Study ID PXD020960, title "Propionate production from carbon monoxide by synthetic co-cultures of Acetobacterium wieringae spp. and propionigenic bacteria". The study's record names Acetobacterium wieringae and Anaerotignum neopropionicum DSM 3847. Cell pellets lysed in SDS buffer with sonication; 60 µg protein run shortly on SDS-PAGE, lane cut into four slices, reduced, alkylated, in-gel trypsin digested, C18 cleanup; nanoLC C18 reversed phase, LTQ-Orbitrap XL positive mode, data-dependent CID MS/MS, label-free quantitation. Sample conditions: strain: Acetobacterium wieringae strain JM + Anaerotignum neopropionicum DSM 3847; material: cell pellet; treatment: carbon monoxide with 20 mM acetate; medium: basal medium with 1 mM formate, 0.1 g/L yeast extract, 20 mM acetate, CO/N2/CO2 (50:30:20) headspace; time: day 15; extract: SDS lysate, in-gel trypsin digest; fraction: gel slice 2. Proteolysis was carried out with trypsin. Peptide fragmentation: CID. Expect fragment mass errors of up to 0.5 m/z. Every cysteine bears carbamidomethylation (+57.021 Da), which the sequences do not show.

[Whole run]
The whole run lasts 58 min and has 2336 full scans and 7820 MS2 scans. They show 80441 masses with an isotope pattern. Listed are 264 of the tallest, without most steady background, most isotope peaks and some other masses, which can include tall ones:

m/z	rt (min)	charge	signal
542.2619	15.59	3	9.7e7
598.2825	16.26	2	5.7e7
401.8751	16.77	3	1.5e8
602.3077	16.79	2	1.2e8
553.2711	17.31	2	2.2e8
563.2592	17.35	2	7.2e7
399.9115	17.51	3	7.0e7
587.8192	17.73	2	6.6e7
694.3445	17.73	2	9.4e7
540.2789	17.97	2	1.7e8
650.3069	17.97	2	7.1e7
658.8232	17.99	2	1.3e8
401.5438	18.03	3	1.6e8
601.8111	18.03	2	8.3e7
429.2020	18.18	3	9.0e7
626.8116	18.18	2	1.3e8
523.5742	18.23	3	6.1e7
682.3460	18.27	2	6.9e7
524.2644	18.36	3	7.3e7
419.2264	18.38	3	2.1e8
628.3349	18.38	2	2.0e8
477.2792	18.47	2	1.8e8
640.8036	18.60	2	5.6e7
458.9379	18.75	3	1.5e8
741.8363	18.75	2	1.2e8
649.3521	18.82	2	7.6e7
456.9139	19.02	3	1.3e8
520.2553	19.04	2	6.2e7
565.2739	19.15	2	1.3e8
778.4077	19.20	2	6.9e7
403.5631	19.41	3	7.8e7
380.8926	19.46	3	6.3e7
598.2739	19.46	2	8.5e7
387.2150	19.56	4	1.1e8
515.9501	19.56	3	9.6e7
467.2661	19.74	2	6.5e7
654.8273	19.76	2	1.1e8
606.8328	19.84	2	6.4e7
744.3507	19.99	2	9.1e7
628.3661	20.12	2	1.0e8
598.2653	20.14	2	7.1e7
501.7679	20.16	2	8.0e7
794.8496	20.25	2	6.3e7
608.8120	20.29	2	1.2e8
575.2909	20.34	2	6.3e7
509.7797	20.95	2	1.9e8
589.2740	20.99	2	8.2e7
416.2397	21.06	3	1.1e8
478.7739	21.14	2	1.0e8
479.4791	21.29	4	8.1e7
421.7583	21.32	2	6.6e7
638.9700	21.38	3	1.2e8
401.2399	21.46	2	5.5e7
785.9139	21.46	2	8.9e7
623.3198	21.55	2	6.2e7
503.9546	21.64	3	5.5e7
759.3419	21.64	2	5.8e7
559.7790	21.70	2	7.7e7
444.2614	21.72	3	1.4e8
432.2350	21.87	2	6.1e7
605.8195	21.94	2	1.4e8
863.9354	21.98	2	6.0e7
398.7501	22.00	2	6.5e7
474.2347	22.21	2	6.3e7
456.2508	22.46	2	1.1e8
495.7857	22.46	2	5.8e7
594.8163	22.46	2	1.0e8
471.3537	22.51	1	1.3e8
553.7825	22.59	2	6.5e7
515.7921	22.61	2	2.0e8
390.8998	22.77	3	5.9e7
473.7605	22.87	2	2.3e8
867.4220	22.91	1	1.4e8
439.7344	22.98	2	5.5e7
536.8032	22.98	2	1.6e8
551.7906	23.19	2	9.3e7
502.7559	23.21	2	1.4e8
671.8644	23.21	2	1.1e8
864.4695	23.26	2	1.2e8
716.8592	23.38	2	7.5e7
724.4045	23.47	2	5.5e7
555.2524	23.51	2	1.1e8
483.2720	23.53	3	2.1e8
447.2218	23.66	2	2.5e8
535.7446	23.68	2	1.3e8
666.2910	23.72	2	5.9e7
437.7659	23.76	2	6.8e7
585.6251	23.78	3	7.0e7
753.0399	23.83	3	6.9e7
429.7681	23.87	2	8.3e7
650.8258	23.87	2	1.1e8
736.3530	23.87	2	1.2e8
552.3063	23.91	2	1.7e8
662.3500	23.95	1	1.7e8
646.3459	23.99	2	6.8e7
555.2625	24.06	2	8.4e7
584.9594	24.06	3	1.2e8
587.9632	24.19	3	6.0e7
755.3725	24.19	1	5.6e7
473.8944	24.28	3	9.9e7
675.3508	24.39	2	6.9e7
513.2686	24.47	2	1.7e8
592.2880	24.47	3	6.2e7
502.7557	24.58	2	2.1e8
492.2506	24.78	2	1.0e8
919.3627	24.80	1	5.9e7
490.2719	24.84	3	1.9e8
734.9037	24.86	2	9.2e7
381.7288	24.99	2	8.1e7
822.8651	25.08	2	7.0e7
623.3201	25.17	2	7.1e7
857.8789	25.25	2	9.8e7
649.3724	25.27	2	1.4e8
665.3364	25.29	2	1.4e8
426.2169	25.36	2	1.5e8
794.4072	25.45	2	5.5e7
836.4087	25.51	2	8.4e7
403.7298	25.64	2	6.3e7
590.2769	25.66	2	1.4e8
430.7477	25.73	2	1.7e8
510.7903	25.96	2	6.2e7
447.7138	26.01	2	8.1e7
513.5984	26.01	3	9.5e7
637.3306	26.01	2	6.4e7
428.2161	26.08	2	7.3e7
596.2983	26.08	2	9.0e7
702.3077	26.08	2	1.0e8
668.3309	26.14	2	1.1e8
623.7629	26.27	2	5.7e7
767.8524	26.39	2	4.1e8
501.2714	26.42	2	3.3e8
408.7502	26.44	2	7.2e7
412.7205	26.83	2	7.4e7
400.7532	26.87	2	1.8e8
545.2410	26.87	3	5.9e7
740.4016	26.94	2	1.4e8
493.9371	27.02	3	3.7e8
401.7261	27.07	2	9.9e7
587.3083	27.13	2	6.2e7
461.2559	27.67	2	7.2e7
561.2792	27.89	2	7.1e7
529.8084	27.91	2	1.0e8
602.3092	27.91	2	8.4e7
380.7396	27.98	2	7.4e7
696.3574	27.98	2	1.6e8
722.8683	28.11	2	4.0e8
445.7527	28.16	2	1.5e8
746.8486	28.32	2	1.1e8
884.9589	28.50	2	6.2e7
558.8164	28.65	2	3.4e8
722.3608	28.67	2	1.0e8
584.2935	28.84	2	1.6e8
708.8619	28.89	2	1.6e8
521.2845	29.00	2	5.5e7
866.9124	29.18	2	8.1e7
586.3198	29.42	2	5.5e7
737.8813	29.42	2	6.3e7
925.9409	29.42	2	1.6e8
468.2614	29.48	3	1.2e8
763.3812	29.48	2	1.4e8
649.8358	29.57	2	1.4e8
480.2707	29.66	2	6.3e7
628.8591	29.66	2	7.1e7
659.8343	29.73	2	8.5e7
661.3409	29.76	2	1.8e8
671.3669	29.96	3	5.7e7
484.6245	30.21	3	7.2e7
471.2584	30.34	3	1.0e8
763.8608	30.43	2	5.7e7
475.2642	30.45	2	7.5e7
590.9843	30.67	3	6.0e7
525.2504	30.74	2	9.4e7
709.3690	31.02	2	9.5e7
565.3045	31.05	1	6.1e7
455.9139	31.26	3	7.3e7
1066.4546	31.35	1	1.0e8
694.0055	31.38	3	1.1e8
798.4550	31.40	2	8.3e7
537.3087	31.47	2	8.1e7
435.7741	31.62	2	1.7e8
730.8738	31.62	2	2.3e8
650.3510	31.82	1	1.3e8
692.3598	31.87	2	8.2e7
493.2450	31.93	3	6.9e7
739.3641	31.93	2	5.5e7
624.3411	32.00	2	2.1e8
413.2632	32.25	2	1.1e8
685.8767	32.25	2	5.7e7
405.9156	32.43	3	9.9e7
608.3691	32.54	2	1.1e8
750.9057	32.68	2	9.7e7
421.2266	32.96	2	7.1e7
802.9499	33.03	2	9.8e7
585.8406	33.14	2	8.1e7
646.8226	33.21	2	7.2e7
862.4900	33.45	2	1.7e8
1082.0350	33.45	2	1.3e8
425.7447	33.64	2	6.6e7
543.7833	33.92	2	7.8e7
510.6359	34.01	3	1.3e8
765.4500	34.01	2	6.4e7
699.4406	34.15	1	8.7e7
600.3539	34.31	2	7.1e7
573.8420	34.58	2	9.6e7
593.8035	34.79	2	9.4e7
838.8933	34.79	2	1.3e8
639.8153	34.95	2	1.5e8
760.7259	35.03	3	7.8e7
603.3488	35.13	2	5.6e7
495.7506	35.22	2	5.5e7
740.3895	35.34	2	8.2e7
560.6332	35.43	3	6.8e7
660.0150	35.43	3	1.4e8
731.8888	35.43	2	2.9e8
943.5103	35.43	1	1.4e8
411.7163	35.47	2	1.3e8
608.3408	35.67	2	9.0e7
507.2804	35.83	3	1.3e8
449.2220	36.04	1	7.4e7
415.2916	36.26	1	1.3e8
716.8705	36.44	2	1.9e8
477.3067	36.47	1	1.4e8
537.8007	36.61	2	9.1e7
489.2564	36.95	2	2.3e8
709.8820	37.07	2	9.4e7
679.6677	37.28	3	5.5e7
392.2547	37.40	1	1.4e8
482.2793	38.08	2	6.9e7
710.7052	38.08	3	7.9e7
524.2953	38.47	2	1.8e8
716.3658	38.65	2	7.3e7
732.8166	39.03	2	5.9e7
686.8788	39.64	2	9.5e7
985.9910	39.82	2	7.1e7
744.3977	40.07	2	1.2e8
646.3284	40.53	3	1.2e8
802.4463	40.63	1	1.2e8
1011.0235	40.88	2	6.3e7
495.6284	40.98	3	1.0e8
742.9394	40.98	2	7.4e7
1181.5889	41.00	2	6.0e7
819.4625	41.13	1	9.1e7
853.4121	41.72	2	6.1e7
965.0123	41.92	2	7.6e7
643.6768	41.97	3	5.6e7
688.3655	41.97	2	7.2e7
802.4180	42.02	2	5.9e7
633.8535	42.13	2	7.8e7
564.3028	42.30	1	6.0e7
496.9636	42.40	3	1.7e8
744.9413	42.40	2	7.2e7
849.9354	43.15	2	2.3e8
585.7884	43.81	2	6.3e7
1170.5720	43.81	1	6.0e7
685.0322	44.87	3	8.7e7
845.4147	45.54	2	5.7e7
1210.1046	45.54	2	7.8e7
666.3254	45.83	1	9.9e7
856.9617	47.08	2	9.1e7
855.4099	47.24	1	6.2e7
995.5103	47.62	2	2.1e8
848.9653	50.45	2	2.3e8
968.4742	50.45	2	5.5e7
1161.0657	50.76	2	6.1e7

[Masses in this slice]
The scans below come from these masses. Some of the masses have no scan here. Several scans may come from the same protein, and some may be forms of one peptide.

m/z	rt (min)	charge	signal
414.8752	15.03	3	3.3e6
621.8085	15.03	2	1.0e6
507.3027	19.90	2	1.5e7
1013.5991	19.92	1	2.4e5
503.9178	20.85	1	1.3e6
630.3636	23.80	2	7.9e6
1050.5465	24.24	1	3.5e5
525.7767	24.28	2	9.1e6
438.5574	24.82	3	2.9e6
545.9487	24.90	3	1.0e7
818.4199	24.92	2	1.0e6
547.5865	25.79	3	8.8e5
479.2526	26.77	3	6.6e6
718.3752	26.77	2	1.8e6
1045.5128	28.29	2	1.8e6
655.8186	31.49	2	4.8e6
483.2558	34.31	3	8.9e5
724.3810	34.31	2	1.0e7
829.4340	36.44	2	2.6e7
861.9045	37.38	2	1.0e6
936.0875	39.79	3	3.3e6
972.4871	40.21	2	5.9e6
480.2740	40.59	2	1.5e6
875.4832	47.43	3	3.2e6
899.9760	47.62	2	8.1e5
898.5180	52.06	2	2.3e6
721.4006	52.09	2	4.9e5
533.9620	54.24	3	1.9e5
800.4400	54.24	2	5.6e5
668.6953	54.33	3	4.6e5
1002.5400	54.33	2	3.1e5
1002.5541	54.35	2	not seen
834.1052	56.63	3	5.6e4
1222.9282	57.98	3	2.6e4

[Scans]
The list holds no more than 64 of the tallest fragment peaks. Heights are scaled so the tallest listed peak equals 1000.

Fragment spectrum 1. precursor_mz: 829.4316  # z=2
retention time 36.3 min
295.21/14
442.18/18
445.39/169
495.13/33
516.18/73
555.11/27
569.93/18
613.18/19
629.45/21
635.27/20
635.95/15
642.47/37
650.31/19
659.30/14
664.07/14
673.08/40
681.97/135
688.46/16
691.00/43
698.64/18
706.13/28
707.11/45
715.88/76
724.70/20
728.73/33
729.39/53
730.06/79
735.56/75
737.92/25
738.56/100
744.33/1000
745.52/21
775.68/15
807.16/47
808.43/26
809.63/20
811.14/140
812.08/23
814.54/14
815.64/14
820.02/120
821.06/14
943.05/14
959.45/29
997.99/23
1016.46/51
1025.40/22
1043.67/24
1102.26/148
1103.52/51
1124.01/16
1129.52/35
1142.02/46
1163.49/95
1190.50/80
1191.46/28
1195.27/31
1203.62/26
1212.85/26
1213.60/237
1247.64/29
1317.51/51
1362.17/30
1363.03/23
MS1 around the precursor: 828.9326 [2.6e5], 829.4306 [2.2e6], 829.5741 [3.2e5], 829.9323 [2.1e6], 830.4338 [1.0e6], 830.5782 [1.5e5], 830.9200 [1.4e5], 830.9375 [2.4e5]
Peak identities:
- y4+, 445.39
- y5+, 516.18
- y6+, 629.45
- y7+, 744.33
- y10+, 959.45
- y11+, 1016.46
- y12+, 1163.49
- b5+, 495.13
- b6+, 642.47
- b13+, 1213.60
- y7+ 13C, 745.52
Peptide: AVPNLFGGSADLAPSNK
Confidence in the match: high

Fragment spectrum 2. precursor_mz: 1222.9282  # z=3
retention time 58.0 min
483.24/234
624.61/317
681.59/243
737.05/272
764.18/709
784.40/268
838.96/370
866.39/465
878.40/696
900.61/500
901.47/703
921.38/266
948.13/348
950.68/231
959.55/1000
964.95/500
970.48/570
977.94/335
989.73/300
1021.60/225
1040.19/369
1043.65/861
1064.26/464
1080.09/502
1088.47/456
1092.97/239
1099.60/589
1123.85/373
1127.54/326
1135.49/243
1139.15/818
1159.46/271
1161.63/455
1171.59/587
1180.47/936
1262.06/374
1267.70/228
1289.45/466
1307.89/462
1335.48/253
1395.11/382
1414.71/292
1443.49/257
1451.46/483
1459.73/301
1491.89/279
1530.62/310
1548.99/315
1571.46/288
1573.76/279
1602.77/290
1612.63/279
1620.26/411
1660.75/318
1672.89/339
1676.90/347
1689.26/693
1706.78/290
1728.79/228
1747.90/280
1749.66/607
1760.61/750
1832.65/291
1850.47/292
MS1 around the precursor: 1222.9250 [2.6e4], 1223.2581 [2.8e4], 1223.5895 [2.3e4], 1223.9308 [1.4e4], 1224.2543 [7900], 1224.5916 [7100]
Peak identities:
- y6+, 764.18
- y7+, 878.40
- y9+, 1135.49
- y14+, 1548.99
- y15+, 1676.90
- y15++, 838.96
- y17++, 959.55
- y23++, 1262.06
- y24++, 1335.48
- y29++, 1612.63
- b9+, 901.47
- b17+, 1749.66
- b21++, 1088.47
- b22++, 1123.85
- b23++, 1180.47
- b27++, 1395.11
- y17-H2O++, 950.68
- y21-H2O++, 1159.46
- b17-H2O++, 866.39
- b23-H2O++, 1171.59
- b29-H2O++ or y13+, 1491.89
- b16-H2O+ or y30-H2O++, 1660.75
Peptide: SLGADPTQMPFGEVFTALQQGAIDGQENPYDTIR
Confidence in the match: fairly high

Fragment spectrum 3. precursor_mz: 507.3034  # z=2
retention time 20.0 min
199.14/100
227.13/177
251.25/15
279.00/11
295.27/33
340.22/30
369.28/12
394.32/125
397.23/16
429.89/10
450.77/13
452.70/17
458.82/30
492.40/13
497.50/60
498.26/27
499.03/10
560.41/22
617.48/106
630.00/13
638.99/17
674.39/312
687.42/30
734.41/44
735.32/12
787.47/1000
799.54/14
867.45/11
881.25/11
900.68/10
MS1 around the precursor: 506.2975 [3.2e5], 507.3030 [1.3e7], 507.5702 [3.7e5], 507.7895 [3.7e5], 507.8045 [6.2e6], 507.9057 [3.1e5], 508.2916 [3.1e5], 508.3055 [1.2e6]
Peak identities:
- y6+, 560.41
- y7+, 617.48
- y8+, 674.39
- y9+, 787.47
- y9++, 394.32
- b2+, 227.13
- b3+, 340.22
- b10+, 867.45
- a2+, 199.14
Peptide: IIIGGGPTSAK
Confidence in the match: high

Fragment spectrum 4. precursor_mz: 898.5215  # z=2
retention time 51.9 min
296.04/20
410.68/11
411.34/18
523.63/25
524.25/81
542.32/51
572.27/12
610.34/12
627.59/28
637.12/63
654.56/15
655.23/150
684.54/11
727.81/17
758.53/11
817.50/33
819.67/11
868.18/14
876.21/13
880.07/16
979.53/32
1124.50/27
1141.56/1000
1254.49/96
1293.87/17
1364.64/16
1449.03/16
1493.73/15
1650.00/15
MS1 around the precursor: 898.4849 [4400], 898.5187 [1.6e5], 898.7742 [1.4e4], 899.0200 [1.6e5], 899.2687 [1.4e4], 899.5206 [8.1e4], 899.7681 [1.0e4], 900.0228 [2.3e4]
Peak identities:
- y8+, 817.50
- y11+, 1141.56
- y12+, 1254.49
- b5+, 542.32
- b6+, 655.23
- b9+, 979.53
- b13+, 1364.64
- b14+, 1493.73
- y11-NH3+, 1124.50
- b5-H2O+, 524.25
- b6-H2O+, 637.12
Peptide: LDLSLIPNISNLAEGVK
Confidence in the match: fairly high

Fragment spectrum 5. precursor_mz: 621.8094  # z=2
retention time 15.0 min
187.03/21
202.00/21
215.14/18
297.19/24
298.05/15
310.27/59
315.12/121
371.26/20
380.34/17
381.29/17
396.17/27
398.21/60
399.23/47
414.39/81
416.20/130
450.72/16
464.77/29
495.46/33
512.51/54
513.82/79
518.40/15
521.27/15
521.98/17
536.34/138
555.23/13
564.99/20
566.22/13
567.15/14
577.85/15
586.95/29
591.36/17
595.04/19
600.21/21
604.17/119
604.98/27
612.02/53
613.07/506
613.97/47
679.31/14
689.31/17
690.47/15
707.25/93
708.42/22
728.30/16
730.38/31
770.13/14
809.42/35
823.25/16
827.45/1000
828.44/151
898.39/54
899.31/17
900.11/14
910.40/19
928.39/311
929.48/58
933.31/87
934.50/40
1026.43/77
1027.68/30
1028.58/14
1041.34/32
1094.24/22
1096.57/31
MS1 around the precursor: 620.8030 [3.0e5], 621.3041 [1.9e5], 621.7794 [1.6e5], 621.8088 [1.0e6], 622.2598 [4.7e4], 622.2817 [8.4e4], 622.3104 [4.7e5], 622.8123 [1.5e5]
Peak identities:
- y2+, 310.27
- y4+, 536.34
- y6+, 730.38
- y7+, 827.45
- y7++, 414.39
- y8+, 928.39
- y8++, 464.77
- b2+, 202.00
- b3+, 315.12
- b4+, 416.20
- b7+, 707.25
- b9+, 933.31
- b10+, 1096.57
- y7-H2O+, 809.42
- b3-H2O+, 297.19
- b4-H2O+, 398.21
- precursor-H2O++, 613.07
- b7+ 13C, 708.42
- y7+ 13C, 828.44
- y8+ 13C, 929.48
- b9+ 13C, 934.50
Peptide: NSLTPGHPEYK
Confidence in the match: high

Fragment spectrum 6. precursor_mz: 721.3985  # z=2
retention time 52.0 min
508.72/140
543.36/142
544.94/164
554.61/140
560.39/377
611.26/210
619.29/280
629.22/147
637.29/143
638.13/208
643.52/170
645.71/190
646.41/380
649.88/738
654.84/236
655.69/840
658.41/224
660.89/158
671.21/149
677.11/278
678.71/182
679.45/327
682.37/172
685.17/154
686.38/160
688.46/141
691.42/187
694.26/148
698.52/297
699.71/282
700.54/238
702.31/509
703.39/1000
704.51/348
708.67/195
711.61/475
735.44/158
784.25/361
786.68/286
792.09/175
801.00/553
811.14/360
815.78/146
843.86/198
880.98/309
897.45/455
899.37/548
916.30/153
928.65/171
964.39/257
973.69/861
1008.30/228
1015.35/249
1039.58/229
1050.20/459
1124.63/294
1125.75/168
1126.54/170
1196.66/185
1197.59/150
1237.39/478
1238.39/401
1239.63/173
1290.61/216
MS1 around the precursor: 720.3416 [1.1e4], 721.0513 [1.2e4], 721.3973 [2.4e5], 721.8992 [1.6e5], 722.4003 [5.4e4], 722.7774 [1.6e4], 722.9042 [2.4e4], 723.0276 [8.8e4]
Peak identities:
- y7+, 658.41
- y9+, 899.37
- b7+, 671.21
- b8+, 784.25
- b9+, 897.45
- b11+, 1039.58
- y12+ or b12+, 1126.54
Peptide: ADEVGAQIIAASALL
Confidence in the match: low

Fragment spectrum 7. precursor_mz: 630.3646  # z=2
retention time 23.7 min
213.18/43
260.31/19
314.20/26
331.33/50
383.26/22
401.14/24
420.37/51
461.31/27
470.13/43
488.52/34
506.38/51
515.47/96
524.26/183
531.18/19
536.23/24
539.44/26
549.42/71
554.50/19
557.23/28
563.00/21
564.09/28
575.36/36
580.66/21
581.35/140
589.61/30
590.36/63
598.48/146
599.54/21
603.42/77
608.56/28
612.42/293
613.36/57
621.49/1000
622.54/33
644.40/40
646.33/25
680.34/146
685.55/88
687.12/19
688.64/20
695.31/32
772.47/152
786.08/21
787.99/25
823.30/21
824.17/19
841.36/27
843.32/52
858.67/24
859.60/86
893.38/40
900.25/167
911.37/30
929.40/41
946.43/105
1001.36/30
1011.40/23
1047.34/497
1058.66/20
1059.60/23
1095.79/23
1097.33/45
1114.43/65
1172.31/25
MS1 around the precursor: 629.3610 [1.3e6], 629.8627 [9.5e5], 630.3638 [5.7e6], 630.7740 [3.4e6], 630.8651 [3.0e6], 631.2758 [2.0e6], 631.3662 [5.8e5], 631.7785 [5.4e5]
Peak identities:
- y2+, 260.31
- y3+, 331.33
- y6+, 598.48
- y7+, 685.55
- y8+, 772.47
- y9+, 859.60
- y10+, 946.43
- y11+, 1047.34
- y11++, 524.26
- b2+, 213.18
- b4+, 401.14
- b6+, 575.36
- y11-H2O++, 515.47
- b4-H2O+, 383.26
- b7-H2O+, 644.40
- b12-H2O+, 1095.79
- precursor-H2O++, 621.49
- y6+ 13C, 599.54
Peptide: VLTSSSSPGIALK
Confidence in the match: high

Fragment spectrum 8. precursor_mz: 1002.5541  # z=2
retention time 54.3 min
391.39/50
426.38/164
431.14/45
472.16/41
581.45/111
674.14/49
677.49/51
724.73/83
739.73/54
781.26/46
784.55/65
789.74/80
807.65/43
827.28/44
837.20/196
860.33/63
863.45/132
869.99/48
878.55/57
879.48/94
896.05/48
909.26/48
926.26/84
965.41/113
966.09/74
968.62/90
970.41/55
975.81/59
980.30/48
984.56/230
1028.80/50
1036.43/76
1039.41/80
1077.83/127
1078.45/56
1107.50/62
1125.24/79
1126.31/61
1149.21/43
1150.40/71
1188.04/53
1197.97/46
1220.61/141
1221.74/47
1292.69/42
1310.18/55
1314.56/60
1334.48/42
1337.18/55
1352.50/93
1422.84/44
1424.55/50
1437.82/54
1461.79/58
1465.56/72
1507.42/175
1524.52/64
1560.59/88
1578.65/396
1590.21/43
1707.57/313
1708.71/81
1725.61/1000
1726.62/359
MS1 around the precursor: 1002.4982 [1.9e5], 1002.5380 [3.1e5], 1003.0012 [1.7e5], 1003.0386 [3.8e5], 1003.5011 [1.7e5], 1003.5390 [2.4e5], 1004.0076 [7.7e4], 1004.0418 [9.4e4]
Peak identities:
- y5+, 581.45
- y8+, 878.55
- y9+, 965.41
- y10+, 1036.43
- y11+, 1107.50
- y12+, 1220.61
- y14+, 1461.79
- b5+, 472.16
- b10+, 968.62
- b11+, 1039.41
- y8-H2O+, 860.33
- b9-H2O+, 879.48
- b14-H2O+, 1292.69
- y12+ 13C, 1221.74
Peptide: ADEVGAKIIAASALLTTTMK
Confidence in the match: high

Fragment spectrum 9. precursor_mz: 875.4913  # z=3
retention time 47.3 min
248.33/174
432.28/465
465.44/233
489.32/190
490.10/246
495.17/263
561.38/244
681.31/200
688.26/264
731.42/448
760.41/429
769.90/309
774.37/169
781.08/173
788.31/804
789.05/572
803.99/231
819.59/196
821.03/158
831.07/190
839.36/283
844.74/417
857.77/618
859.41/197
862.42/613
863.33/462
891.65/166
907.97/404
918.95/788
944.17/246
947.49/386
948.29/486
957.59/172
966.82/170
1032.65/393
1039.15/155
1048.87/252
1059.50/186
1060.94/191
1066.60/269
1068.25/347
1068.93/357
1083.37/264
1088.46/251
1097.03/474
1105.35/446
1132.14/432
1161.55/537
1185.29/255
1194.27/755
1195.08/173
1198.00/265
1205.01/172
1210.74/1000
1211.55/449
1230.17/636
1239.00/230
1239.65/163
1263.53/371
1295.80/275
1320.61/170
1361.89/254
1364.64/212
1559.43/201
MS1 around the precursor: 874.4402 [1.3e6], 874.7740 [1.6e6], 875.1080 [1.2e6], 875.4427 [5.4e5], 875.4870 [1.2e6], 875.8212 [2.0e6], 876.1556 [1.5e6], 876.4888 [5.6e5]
Peak identities:
- y4+, 432.28
- y5+, 561.38
- y7+, 731.42
- y8+, 788.31
- y11+, 1105.35
- y13++, 681.31
- b14++, 760.41
- b15++, 789.05
- b16++, 862.42
- b17++, 918.95
- b18++, 947.49
- b20++, 1032.65
- b21++, 1097.03
- b22++, 1161.55
- b24++, 1239.65
- b12+ or y24++, 1263.53
Peptide: VIAEKIDPVQAVQQGFIGGIEEVGK
Confidence in the match: fairly high

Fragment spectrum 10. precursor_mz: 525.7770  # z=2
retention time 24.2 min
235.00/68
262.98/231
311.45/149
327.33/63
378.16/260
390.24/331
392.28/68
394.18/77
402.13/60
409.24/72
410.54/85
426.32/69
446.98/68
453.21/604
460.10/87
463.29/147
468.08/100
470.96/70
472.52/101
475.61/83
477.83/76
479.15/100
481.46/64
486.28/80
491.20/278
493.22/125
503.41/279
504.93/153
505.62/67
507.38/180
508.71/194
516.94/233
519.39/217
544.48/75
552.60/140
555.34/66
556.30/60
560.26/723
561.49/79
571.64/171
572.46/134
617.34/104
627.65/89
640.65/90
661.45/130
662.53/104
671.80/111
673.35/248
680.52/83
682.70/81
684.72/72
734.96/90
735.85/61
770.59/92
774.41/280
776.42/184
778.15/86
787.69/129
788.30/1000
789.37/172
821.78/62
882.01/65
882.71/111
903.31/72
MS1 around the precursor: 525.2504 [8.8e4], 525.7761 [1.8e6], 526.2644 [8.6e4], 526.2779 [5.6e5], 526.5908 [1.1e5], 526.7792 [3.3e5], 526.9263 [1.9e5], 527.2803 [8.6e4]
Peak identities:
- y3+, 390.24
- y4+, 503.41
- y5+, 560.26
- y6+, 673.35
- y7+, 788.30
- b2+, 262.98
- b3+, 378.16
- b4+, 491.20
- b6+, 661.45
- b7+, 776.42
- y4-NH3+, 486.28
- a2+, 235.00
- precursor-H2O++, 516.94
- y7+ 13C, 789.37
Peptide: VYDIGIDQK
Confidence in the match: high

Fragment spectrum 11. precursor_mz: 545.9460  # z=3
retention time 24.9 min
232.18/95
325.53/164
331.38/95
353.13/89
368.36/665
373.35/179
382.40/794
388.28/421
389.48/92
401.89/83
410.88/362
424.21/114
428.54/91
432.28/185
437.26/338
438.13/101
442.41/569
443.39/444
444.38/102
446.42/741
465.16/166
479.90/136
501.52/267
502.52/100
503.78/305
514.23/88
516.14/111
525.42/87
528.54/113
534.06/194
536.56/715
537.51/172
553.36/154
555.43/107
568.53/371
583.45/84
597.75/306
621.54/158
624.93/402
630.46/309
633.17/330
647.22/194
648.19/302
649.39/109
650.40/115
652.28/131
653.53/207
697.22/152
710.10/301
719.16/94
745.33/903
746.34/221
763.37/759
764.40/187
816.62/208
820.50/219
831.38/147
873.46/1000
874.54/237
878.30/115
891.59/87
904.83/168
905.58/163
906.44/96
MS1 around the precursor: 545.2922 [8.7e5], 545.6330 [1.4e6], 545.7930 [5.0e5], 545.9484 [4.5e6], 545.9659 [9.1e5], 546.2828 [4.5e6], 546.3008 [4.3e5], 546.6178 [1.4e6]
Peak identities:
- y3+, 331.38
- y4+, 388.28
- y5+, 501.52
- y6+, 630.46
- y8+, 816.62
- y9+, 873.46
- y9++, 437.26
- b5+, 424.21
- b6+, 553.36
- b7+, 650.40
- b8+, 763.37
- b8++, 382.40
- b9+, 820.50
- b9++, 410.88
- b10+, 891.59
- b10++, 446.42
- b11++, 503.78
- b12++, 568.53
- b13++, 624.93
- b14++, 653.53
- b15++, 710.10
- b8-H2O++ or y7++, 373.35
- y7+ or b16++, 745.33
- y4+ 13C, 389.48
- y5+ 13C, 502.52
- b8+ 13C, 764.40
- y9+ 13C, 874.54
Peptide: ASAHGEPLGADEIGLAK
Confidence in the match: fairly high

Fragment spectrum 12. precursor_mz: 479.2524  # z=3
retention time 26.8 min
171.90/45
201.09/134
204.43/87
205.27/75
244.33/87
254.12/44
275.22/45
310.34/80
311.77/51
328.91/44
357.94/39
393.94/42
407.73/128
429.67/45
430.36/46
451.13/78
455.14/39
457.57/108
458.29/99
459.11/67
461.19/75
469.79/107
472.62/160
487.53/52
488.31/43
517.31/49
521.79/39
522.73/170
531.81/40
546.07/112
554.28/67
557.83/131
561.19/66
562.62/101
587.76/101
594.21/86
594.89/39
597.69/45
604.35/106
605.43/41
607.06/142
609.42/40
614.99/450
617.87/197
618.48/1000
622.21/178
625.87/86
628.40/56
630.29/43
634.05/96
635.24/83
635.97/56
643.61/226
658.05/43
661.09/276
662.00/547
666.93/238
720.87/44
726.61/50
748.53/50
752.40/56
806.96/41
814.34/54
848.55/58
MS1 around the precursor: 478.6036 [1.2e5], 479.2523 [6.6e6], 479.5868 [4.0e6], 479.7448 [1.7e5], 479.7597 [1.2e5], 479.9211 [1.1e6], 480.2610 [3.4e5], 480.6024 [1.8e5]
Peak identities:
- y3+, 275.22
- y6+, 622.21
- y12++, 618.48
- y13++, 662.00
- b2+, 201.09
- b6+, 630.29
- b8+, 814.34
- b8++, 407.73
- b10++, 546.07
- y5-NH3+, 458.29
- y6-H2O+, 604.35
- y6-H2O+ 13C, 605.43
Peptide: LSDADKAIFEAAGK
Confidence in the match: high

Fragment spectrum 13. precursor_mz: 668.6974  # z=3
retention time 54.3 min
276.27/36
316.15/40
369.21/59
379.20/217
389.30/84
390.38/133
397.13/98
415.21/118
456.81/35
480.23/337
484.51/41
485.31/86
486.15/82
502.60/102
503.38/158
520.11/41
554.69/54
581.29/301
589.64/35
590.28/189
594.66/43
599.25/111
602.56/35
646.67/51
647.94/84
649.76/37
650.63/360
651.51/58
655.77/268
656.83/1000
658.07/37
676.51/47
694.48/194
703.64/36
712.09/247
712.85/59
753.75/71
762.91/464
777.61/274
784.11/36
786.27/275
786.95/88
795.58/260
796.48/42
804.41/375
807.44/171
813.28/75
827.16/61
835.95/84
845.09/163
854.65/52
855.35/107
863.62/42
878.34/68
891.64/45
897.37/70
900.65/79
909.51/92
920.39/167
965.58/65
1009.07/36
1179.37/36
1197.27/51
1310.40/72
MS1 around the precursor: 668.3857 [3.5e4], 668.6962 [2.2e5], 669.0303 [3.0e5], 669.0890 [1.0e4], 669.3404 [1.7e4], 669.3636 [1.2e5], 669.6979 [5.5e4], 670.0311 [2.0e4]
Peak identities:
- y3+, 379.20
- y4+, 480.23
- y5+, 581.29
- y6+, 694.48
- y7+, 807.44
- y9+, 965.58
- y16++, 795.58
- y17++, 845.09
- y18++, 909.51
- b3+, 316.15
- b4+, 415.21
- b9+, 897.37
- b13++, 599.25
- b14++, 655.77
- b16++, 762.91
- y17-H2O++, 835.95
- b4-H2O+, 397.13
- b13-H2O++, 590.28
- b17-H2O++, 804.41
- b19-H2O++, 920.39
Peptide: ADEVGAQIIAASALLTTTMK
Confidence in the match: high

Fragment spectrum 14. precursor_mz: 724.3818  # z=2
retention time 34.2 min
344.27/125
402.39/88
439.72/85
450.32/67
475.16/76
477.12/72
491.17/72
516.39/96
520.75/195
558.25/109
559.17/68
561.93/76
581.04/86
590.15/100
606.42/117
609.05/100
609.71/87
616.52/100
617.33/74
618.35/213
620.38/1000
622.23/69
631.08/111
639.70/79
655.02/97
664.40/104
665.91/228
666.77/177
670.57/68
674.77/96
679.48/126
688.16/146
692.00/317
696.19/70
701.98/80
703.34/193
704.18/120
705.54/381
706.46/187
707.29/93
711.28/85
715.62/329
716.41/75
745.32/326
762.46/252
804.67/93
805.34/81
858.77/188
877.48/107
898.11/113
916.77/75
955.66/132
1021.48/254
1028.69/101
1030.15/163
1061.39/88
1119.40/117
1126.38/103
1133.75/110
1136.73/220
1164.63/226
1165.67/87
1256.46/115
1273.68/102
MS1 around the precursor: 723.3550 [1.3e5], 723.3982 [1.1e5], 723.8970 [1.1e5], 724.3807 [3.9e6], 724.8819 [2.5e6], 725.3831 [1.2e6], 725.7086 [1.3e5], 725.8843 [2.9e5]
Peak identities:
- y4+, 516.39
- y6+, 745.32
- y8+, 1021.48
- y10++, 618.35
- b5+, 590.15
- b6+, 703.34
- b11+, 1273.68
- precursor-H2O++, 715.62
Peptide: VLVDYLNDNNLR
Confidence in the match: high

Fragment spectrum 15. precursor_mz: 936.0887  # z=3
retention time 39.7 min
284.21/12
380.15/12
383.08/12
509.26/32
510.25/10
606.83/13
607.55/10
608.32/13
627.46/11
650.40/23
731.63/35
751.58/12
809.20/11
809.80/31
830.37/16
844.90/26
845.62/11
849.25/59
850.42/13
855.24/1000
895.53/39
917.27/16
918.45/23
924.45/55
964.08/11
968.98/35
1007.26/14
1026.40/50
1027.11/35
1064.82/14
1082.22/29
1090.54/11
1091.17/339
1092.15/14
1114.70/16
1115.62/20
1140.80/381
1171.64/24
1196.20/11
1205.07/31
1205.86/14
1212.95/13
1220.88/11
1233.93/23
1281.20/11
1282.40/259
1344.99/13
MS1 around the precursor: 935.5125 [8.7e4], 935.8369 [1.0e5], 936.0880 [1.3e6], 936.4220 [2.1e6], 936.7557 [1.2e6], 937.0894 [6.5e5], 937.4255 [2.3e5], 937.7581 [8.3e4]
Peak identities:
- y13++, 731.63
- y15++, 809.80
- y16++, 844.90
- y17++, 895.53
- y18++, 968.98
- y19++, 1026.40
- y20++, 1091.17
- y21++, 1140.80
- y22++, 1205.07
- y23++, 1233.93
- y24++, 1282.40
- y24+++, 855.24
- y20-H2O++, 1082.22
- b11-H2O+, 1171.64
Peptide: ENPGEVEDFTAGVFDNENLSHDVSGK
Confidence in the match: fairly high

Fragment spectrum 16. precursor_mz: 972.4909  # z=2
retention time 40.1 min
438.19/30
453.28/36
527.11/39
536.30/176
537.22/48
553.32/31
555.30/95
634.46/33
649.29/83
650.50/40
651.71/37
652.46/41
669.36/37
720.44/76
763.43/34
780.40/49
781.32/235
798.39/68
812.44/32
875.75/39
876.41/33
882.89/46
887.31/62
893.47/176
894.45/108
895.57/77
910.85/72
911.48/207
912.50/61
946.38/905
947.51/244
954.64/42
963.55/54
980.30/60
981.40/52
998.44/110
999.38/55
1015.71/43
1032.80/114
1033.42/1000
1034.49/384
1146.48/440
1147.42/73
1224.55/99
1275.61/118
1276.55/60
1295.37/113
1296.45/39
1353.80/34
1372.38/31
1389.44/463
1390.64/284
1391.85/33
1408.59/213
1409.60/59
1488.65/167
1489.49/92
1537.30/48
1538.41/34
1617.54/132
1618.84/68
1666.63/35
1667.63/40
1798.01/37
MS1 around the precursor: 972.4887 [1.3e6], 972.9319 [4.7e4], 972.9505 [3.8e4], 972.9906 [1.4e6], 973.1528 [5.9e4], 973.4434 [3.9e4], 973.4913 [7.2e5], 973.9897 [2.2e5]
Peak identities:
- y4+, 536.30
- y5+, 649.29
- y6+, 720.44
- y8+, 946.38
- y9+, 1033.42
- y10+, 1146.48
- y11+, 1275.61
- y12+, 1389.44
- y13+, 1488.65
- y14+, 1617.54
- y16++, 887.31
- b6+, 555.30
- b7+, 669.36
- b8+, 798.39
- b9+, 911.48
- b10+, 998.44
- b12+, 1224.55
- b13+, 1295.37
- b14+, 1408.59
- b16+, 1666.63
- b5-H2O+, 438.19
- b7-NH3+, 652.46
- b8-H2O+, 780.40
- b8-NH3+, 781.32
- b9-H2O+, 893.47
- b10-H2O+, 980.30
- a6+, 527.11
- precursor-H2O++, 963.55
- b9+ 13C, 912.50
- y8+ 13C, 947.51
- b10+ 13C, 999.38
- y9+ 13C, 1034.49
- y10+ 13C, 1147.42
- y11+ 13C, 1276.55
- b13+ 13C, 1296.45
- b14+ 13C, 1409.60
- y13+ 13C, 1489.49
- b16+ 13C, 1667.63
Peptide: GIGVEVNELSPEAIEEMK
Confidence in the match: high

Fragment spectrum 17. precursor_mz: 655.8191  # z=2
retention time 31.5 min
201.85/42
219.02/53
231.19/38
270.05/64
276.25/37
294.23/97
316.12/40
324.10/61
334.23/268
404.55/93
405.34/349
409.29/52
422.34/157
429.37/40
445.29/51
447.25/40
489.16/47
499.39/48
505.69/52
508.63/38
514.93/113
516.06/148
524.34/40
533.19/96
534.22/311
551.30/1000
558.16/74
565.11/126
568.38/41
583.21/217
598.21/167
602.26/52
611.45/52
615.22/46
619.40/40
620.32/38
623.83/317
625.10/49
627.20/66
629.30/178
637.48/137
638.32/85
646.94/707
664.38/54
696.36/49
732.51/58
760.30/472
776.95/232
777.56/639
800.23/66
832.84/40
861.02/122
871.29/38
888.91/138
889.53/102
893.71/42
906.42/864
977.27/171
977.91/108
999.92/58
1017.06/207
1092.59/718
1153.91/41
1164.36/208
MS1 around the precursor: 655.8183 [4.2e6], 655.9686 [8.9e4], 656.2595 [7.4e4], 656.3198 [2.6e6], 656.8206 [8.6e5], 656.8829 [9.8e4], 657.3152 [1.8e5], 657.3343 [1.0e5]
Peak identities:
- y2+, 294.23
- y3+, 422.34
- y4+, 551.30
- y5+, 664.38
- y6+, 777.56
- y7+, 906.42
- y8+, 977.27
- y9+, 1092.59
- b2+, 219.02
- b3+, 334.23
- b4+, 405.34
- b5+, 534.22
- b7+, 760.30
- b10+, 1164.36
- y2-H2O+, 276.25
- y4-H2O+, 533.19
- b3-H2O+, 316.12
- b5-H2O+, 516.06
- b6-H2O+, 629.30
- b8-H2O+, 871.29
- b8+ or y7-NH3+, 889.53
- precursor-H2O++, 646.94
Peptide: AM[Oxidation]DAEIIEQFK
Confidence in the match: high

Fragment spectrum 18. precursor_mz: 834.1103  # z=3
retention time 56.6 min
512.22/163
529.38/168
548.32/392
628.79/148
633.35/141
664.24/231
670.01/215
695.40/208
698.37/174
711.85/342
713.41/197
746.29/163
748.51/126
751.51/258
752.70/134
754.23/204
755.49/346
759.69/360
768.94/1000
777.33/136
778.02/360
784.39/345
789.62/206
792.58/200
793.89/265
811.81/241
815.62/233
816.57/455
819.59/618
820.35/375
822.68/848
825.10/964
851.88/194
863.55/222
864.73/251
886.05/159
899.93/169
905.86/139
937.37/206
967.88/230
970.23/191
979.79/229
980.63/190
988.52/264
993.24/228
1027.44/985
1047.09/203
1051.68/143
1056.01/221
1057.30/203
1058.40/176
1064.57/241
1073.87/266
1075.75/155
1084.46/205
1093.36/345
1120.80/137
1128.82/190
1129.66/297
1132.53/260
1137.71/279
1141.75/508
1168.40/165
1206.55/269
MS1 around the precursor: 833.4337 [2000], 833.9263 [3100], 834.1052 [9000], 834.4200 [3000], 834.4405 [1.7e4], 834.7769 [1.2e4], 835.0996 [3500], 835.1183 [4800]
Peak identities:
- y5+, 548.32
- y15++, 825.10
- y19++, 988.52
- y22++, 1137.71
- b7+, 695.40
- b11+, 1093.36
- b12+, 1206.55
- b16++, 819.59
- b20++, 1027.44
- b21++, 1056.01
Peptide: IIQGLGLGVEILDANMDSLTGNEK
Confidence in the match: high

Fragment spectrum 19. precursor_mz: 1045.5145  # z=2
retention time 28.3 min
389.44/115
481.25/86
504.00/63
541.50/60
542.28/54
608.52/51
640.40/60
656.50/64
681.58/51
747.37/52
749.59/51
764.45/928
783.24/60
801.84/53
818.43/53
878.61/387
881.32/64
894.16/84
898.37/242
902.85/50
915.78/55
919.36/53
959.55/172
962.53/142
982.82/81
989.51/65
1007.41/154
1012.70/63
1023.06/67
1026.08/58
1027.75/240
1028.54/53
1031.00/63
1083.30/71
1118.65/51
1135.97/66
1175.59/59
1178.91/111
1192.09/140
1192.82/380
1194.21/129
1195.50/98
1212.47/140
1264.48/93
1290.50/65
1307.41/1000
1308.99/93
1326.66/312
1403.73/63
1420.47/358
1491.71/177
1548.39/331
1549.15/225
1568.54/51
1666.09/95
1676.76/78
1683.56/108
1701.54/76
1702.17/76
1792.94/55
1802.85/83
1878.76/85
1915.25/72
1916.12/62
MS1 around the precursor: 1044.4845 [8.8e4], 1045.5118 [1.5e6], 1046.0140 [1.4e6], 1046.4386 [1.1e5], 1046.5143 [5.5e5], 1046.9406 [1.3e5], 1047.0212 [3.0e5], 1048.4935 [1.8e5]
Relative to scan 2, this peptide measures about 1576.75 Da lighter. Recurring here: that scan's y6+, y7+, y15+ and y17++.
Peak identities:
- y3+, 389.44
- y4+, 504.00
- y6+, 764.45
- y7+, 878.61
- y8+, 1007.41
- y10+, 1192.82
- y11+, 1307.41
- y12+, 1420.47
- y13+, 1491.71
- y14+, 1548.39
- y15+, 1676.76
- y16++, 902.85
- y17++, 959.55
- b8+, 783.24
- b9+, 898.37
- b12+, 1212.47
- b13+, 1326.66
- b16+, 1701.54
- b17+, 1802.85
- y6-NH3+, 747.37
- y8-H2O+, 989.51
- y10-NH3+, 1175.59
- y11-NH3+, 1290.50
- y12-NH3+, 1403.73
- y16-H2O++, 894.16
- b9-NH3+, 881.32
- b12-NH3+, 1195.50
- b15-H2O+, 1568.54
- b16-H2O+, 1683.56
Peptide: TALQQGAIDGQENPYDTIR
Confidence in the match: high

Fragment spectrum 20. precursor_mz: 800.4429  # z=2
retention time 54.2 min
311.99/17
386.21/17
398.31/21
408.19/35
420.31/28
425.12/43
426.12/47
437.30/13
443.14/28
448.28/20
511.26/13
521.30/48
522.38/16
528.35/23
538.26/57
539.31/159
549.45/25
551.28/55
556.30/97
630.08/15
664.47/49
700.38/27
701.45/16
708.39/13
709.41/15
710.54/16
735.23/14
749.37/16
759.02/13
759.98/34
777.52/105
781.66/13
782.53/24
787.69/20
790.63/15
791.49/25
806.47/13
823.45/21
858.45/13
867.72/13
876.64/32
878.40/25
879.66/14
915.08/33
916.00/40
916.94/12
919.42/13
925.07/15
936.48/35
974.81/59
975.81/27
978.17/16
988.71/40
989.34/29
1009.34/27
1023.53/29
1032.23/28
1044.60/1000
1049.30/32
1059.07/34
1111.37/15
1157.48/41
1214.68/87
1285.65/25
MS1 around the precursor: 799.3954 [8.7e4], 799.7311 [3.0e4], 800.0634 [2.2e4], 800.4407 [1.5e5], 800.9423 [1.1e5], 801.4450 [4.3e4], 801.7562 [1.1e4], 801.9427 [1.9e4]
Peak identities:
- y4+, 551.28
- y5+, 664.47
- y6+, 777.52
- y7+, 876.64
- y9+, 1044.60
- y11+, 1214.68
- y12+, 1285.65
- y13++, 700.38
- b5+, 443.14
- b6+, 556.30
- b9+, 823.45
- b10+, 936.48
- y3-NH3+, 420.31
- b5-H2O+, 425.12
- b5-NH3+, 426.12
- b6-H2O+, 538.26
- b6-NH3+, 539.31
- a6+, 528.35
- precursor-H2O++, 791.49
Peptide: ISNAGLPAVIINMMR
Confidence in the match: high

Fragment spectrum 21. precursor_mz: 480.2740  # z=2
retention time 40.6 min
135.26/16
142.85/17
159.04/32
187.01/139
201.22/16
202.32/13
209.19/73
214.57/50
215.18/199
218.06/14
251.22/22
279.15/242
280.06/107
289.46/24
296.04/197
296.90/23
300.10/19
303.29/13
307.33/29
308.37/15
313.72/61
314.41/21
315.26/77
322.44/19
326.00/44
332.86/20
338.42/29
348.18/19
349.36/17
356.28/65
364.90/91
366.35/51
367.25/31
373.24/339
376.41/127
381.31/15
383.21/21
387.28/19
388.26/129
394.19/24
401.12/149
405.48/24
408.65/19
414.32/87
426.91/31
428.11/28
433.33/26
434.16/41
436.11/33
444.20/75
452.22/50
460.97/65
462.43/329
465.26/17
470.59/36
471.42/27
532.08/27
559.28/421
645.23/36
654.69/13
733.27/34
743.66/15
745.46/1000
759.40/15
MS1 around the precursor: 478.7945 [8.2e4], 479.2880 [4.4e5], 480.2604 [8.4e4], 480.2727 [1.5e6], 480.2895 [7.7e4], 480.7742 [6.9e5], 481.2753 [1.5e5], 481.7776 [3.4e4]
Peak identities:
- y3+, 315.26
- y4+, 462.43
- y5+, 559.28
- y6+, 745.46
- b2+, 215.18
- b3+, 401.12
- b3-H2O+, 383.21
- a3+, 373.24
- imm(W), 159.04
Peptide: TLWPFPAK
Confidence in the match: fairly high

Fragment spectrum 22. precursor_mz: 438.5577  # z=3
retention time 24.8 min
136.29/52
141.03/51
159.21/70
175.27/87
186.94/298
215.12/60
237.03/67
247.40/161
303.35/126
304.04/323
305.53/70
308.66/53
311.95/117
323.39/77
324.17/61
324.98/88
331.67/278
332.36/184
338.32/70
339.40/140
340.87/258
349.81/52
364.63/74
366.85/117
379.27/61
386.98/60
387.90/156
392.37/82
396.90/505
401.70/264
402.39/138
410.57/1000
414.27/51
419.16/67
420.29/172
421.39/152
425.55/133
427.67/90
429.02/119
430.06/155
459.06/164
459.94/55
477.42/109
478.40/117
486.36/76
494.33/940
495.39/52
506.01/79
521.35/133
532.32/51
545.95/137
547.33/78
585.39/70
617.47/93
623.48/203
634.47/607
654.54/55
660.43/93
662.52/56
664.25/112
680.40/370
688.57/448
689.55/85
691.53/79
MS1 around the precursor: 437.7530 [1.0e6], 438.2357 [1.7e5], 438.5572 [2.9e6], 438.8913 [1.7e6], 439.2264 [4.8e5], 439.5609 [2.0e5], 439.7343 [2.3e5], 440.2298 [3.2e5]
Peak identities:
- y1+, 175.27
- y3+, 379.27
- y4+, 494.33
- y5+, 623.48
- y6+, 680.40
- y6++, 340.87
- b6+, 521.35
- b7+, 634.47
- b8+, 691.53
- b9++, 410.57
- y4+ 13C, 495.39
Peptide: GAHVVGIGEN[Deamidated]GFR
Confidence in the match: high

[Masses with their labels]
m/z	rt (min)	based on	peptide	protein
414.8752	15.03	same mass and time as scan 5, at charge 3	NSLTPGHPEYK	tkt
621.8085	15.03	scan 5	NSLTPGHPEYK	tkt
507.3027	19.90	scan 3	IIIGGGPTSAK	Dimethylamine corrinoid protein 3 (A0A5D0WJM9)
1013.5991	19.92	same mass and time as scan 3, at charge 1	IIIGGGPTSAK	Dimethylamine corrinoid protein 3 (A0A5D0WJM9)
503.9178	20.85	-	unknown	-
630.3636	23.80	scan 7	VLTSSSSPGIALK	NADH-dependent phenylglyoxylate dehydrogenase subunit alpha (A0A136WE16)
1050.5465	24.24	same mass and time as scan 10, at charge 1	VYDIGIDQK	Dimethylamine corrinoid protein 3 (A0A5D0WJM9)
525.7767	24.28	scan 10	VYDIGIDQK	Dimethylamine corrinoid protein 3 (A0A5D0WJM9)
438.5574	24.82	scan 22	GAHVVGIGEN[Deamidated]GFR	2,3-diketo-L-gulonate-binding periplasmic protein YiaO (A0A136WDE6)
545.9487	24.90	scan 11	ASAHGEPLGADEIGLAK	tkt
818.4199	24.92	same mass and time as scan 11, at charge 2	ASAHGEPLGADEIGLAK	tkt
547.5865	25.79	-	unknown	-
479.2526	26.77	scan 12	LSDADKAIFEAAGK	2,3-diketo-L-gulonate-binding periplasmic protein YiaO (A0A136WDE6)
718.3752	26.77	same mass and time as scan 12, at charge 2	LSDADKAIFEAAGK	2,3-diketo-L-gulonate-binding periplasmic protein YiaO (A0A136WDE6)
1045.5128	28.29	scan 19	TALQQGAIDGQENPYDTIR	2,3-diketo-L-gulonate-binding periplasmic protein YiaO (A0A136WDE6)
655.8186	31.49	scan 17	AM[Oxidation]DAEIIEQFK	2,3-diketo-L-gulonate-binding periplasmic protein YiaO (A0A136WDE6)
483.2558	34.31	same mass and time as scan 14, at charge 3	VLVDYLNDNNLR	Dimethylamine corrinoid protein 3 (A0A5D0WJM9)
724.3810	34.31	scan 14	VLVDYLNDNNLR	Dimethylamine corrinoid protein 3 (A0A5D0WJM9)
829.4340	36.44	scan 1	AVPNLFGGSADLAPSNK	tkt
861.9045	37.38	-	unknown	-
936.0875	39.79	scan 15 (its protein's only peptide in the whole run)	ENPGEVEDFTAGVFDNENLSHDVSGK	Zinc ribbon domain-containing protein (A0A5D0WR71) (rests on one peptide)
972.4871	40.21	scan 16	GIGVEVNELSPEAIEEMK	2,3-diketo-L-gulonate-binding periplasmic protein YiaO (A0A136WDE6)
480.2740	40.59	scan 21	TLWPFPAK	NADH-dependent phenylglyoxylate dehydrogenase subunit alpha (A0A136WE16)
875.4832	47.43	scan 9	VIAEKIDPVQAVQQGFIGGIEEVGK	Dimethylamine corrinoid protein 3 (A0A5D0WJM9)
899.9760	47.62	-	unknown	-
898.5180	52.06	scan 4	LDLSLIPNISNLAEGVK	Spermidine/putrescine-binding periplasmic protein (A0A136WIU5)
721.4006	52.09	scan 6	ADEVGAQIIAASALL (only a guess)	Dimethylamine corrinoid protein 3 (A0A5D0WJM9), if the peptide is right
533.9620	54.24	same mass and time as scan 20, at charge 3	ISNAGLPAVIINMMR	NADH-dependent phenylglyoxylate dehydrogenase subunit alpha (A0A136WE16)
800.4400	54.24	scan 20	ISNAGLPAVIINMMR	NADH-dependent phenylglyoxylate dehydrogenase subunit alpha (A0A136WE16)
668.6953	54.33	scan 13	ADEVGAQIIAASALLTTTMK	Dimethylamine corrinoid protein 3 (A0A5D0WJM9)
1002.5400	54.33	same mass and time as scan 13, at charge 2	ADEVGAQIIAASALLTTTMK	Dimethylamine corrinoid protein 3 (A0A5D0WJM9)
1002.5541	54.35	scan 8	ADEVGAKIIAASALLTTTMK	a variant or close relative of Dimethylamine corrinoid protein 3 (A0A5D0WJM9)
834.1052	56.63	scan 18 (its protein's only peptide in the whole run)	IIQGLGLGVEILDANMDSLTGNEK	ATP-binding cassette domain-containing protein (A0A1F2PLZ7) (rests on one peptide)
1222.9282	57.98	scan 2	SLGADPTQMPFGEVFTALQQGAIDGQENPYDTIR	2,3-diketo-L-gulonate-binding periplasmic protein YiaO (A0A136WDE6)

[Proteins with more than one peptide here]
- Scans 1, 5 and 11: 3 peptides of Transketolase (tkt, A0A136WCQ8, Anaerotignum neopropionicum). These scans cover residues 95-105, 258-274 and 368-384 of its 660 residues.
- Scans 2, 12, 16, 17, 19 and 22: 6 peptides of 2,3-diketo-L-gulonate-binding periplasmic protein YiaO (yiaO_4, A0A136WDE6, Anaerotignum neopropionicum). These scans cover residues 157-169, 203-236, 269-282 and 294-322 of its 349 residues.
- Scans 3, 8, 9, 10, 13 and 14: 6 peptides of Dimethylamine corrinoid protein 3 (FXB42_14340, A0A5D0WJM9, Acetobacterium wieringae) or of its close relatives. Scan 6 may belong here too.
- Scans 7, 20 and 21: 3 peptides of NADH-dependent phenylglyoxylate dehydrogenase subunit alpha (padG_2, A0A136WE16, Anaerotignum neopropionicum). These scans cover residues 73-85, 92-106 and 281-288 of its 352 residues.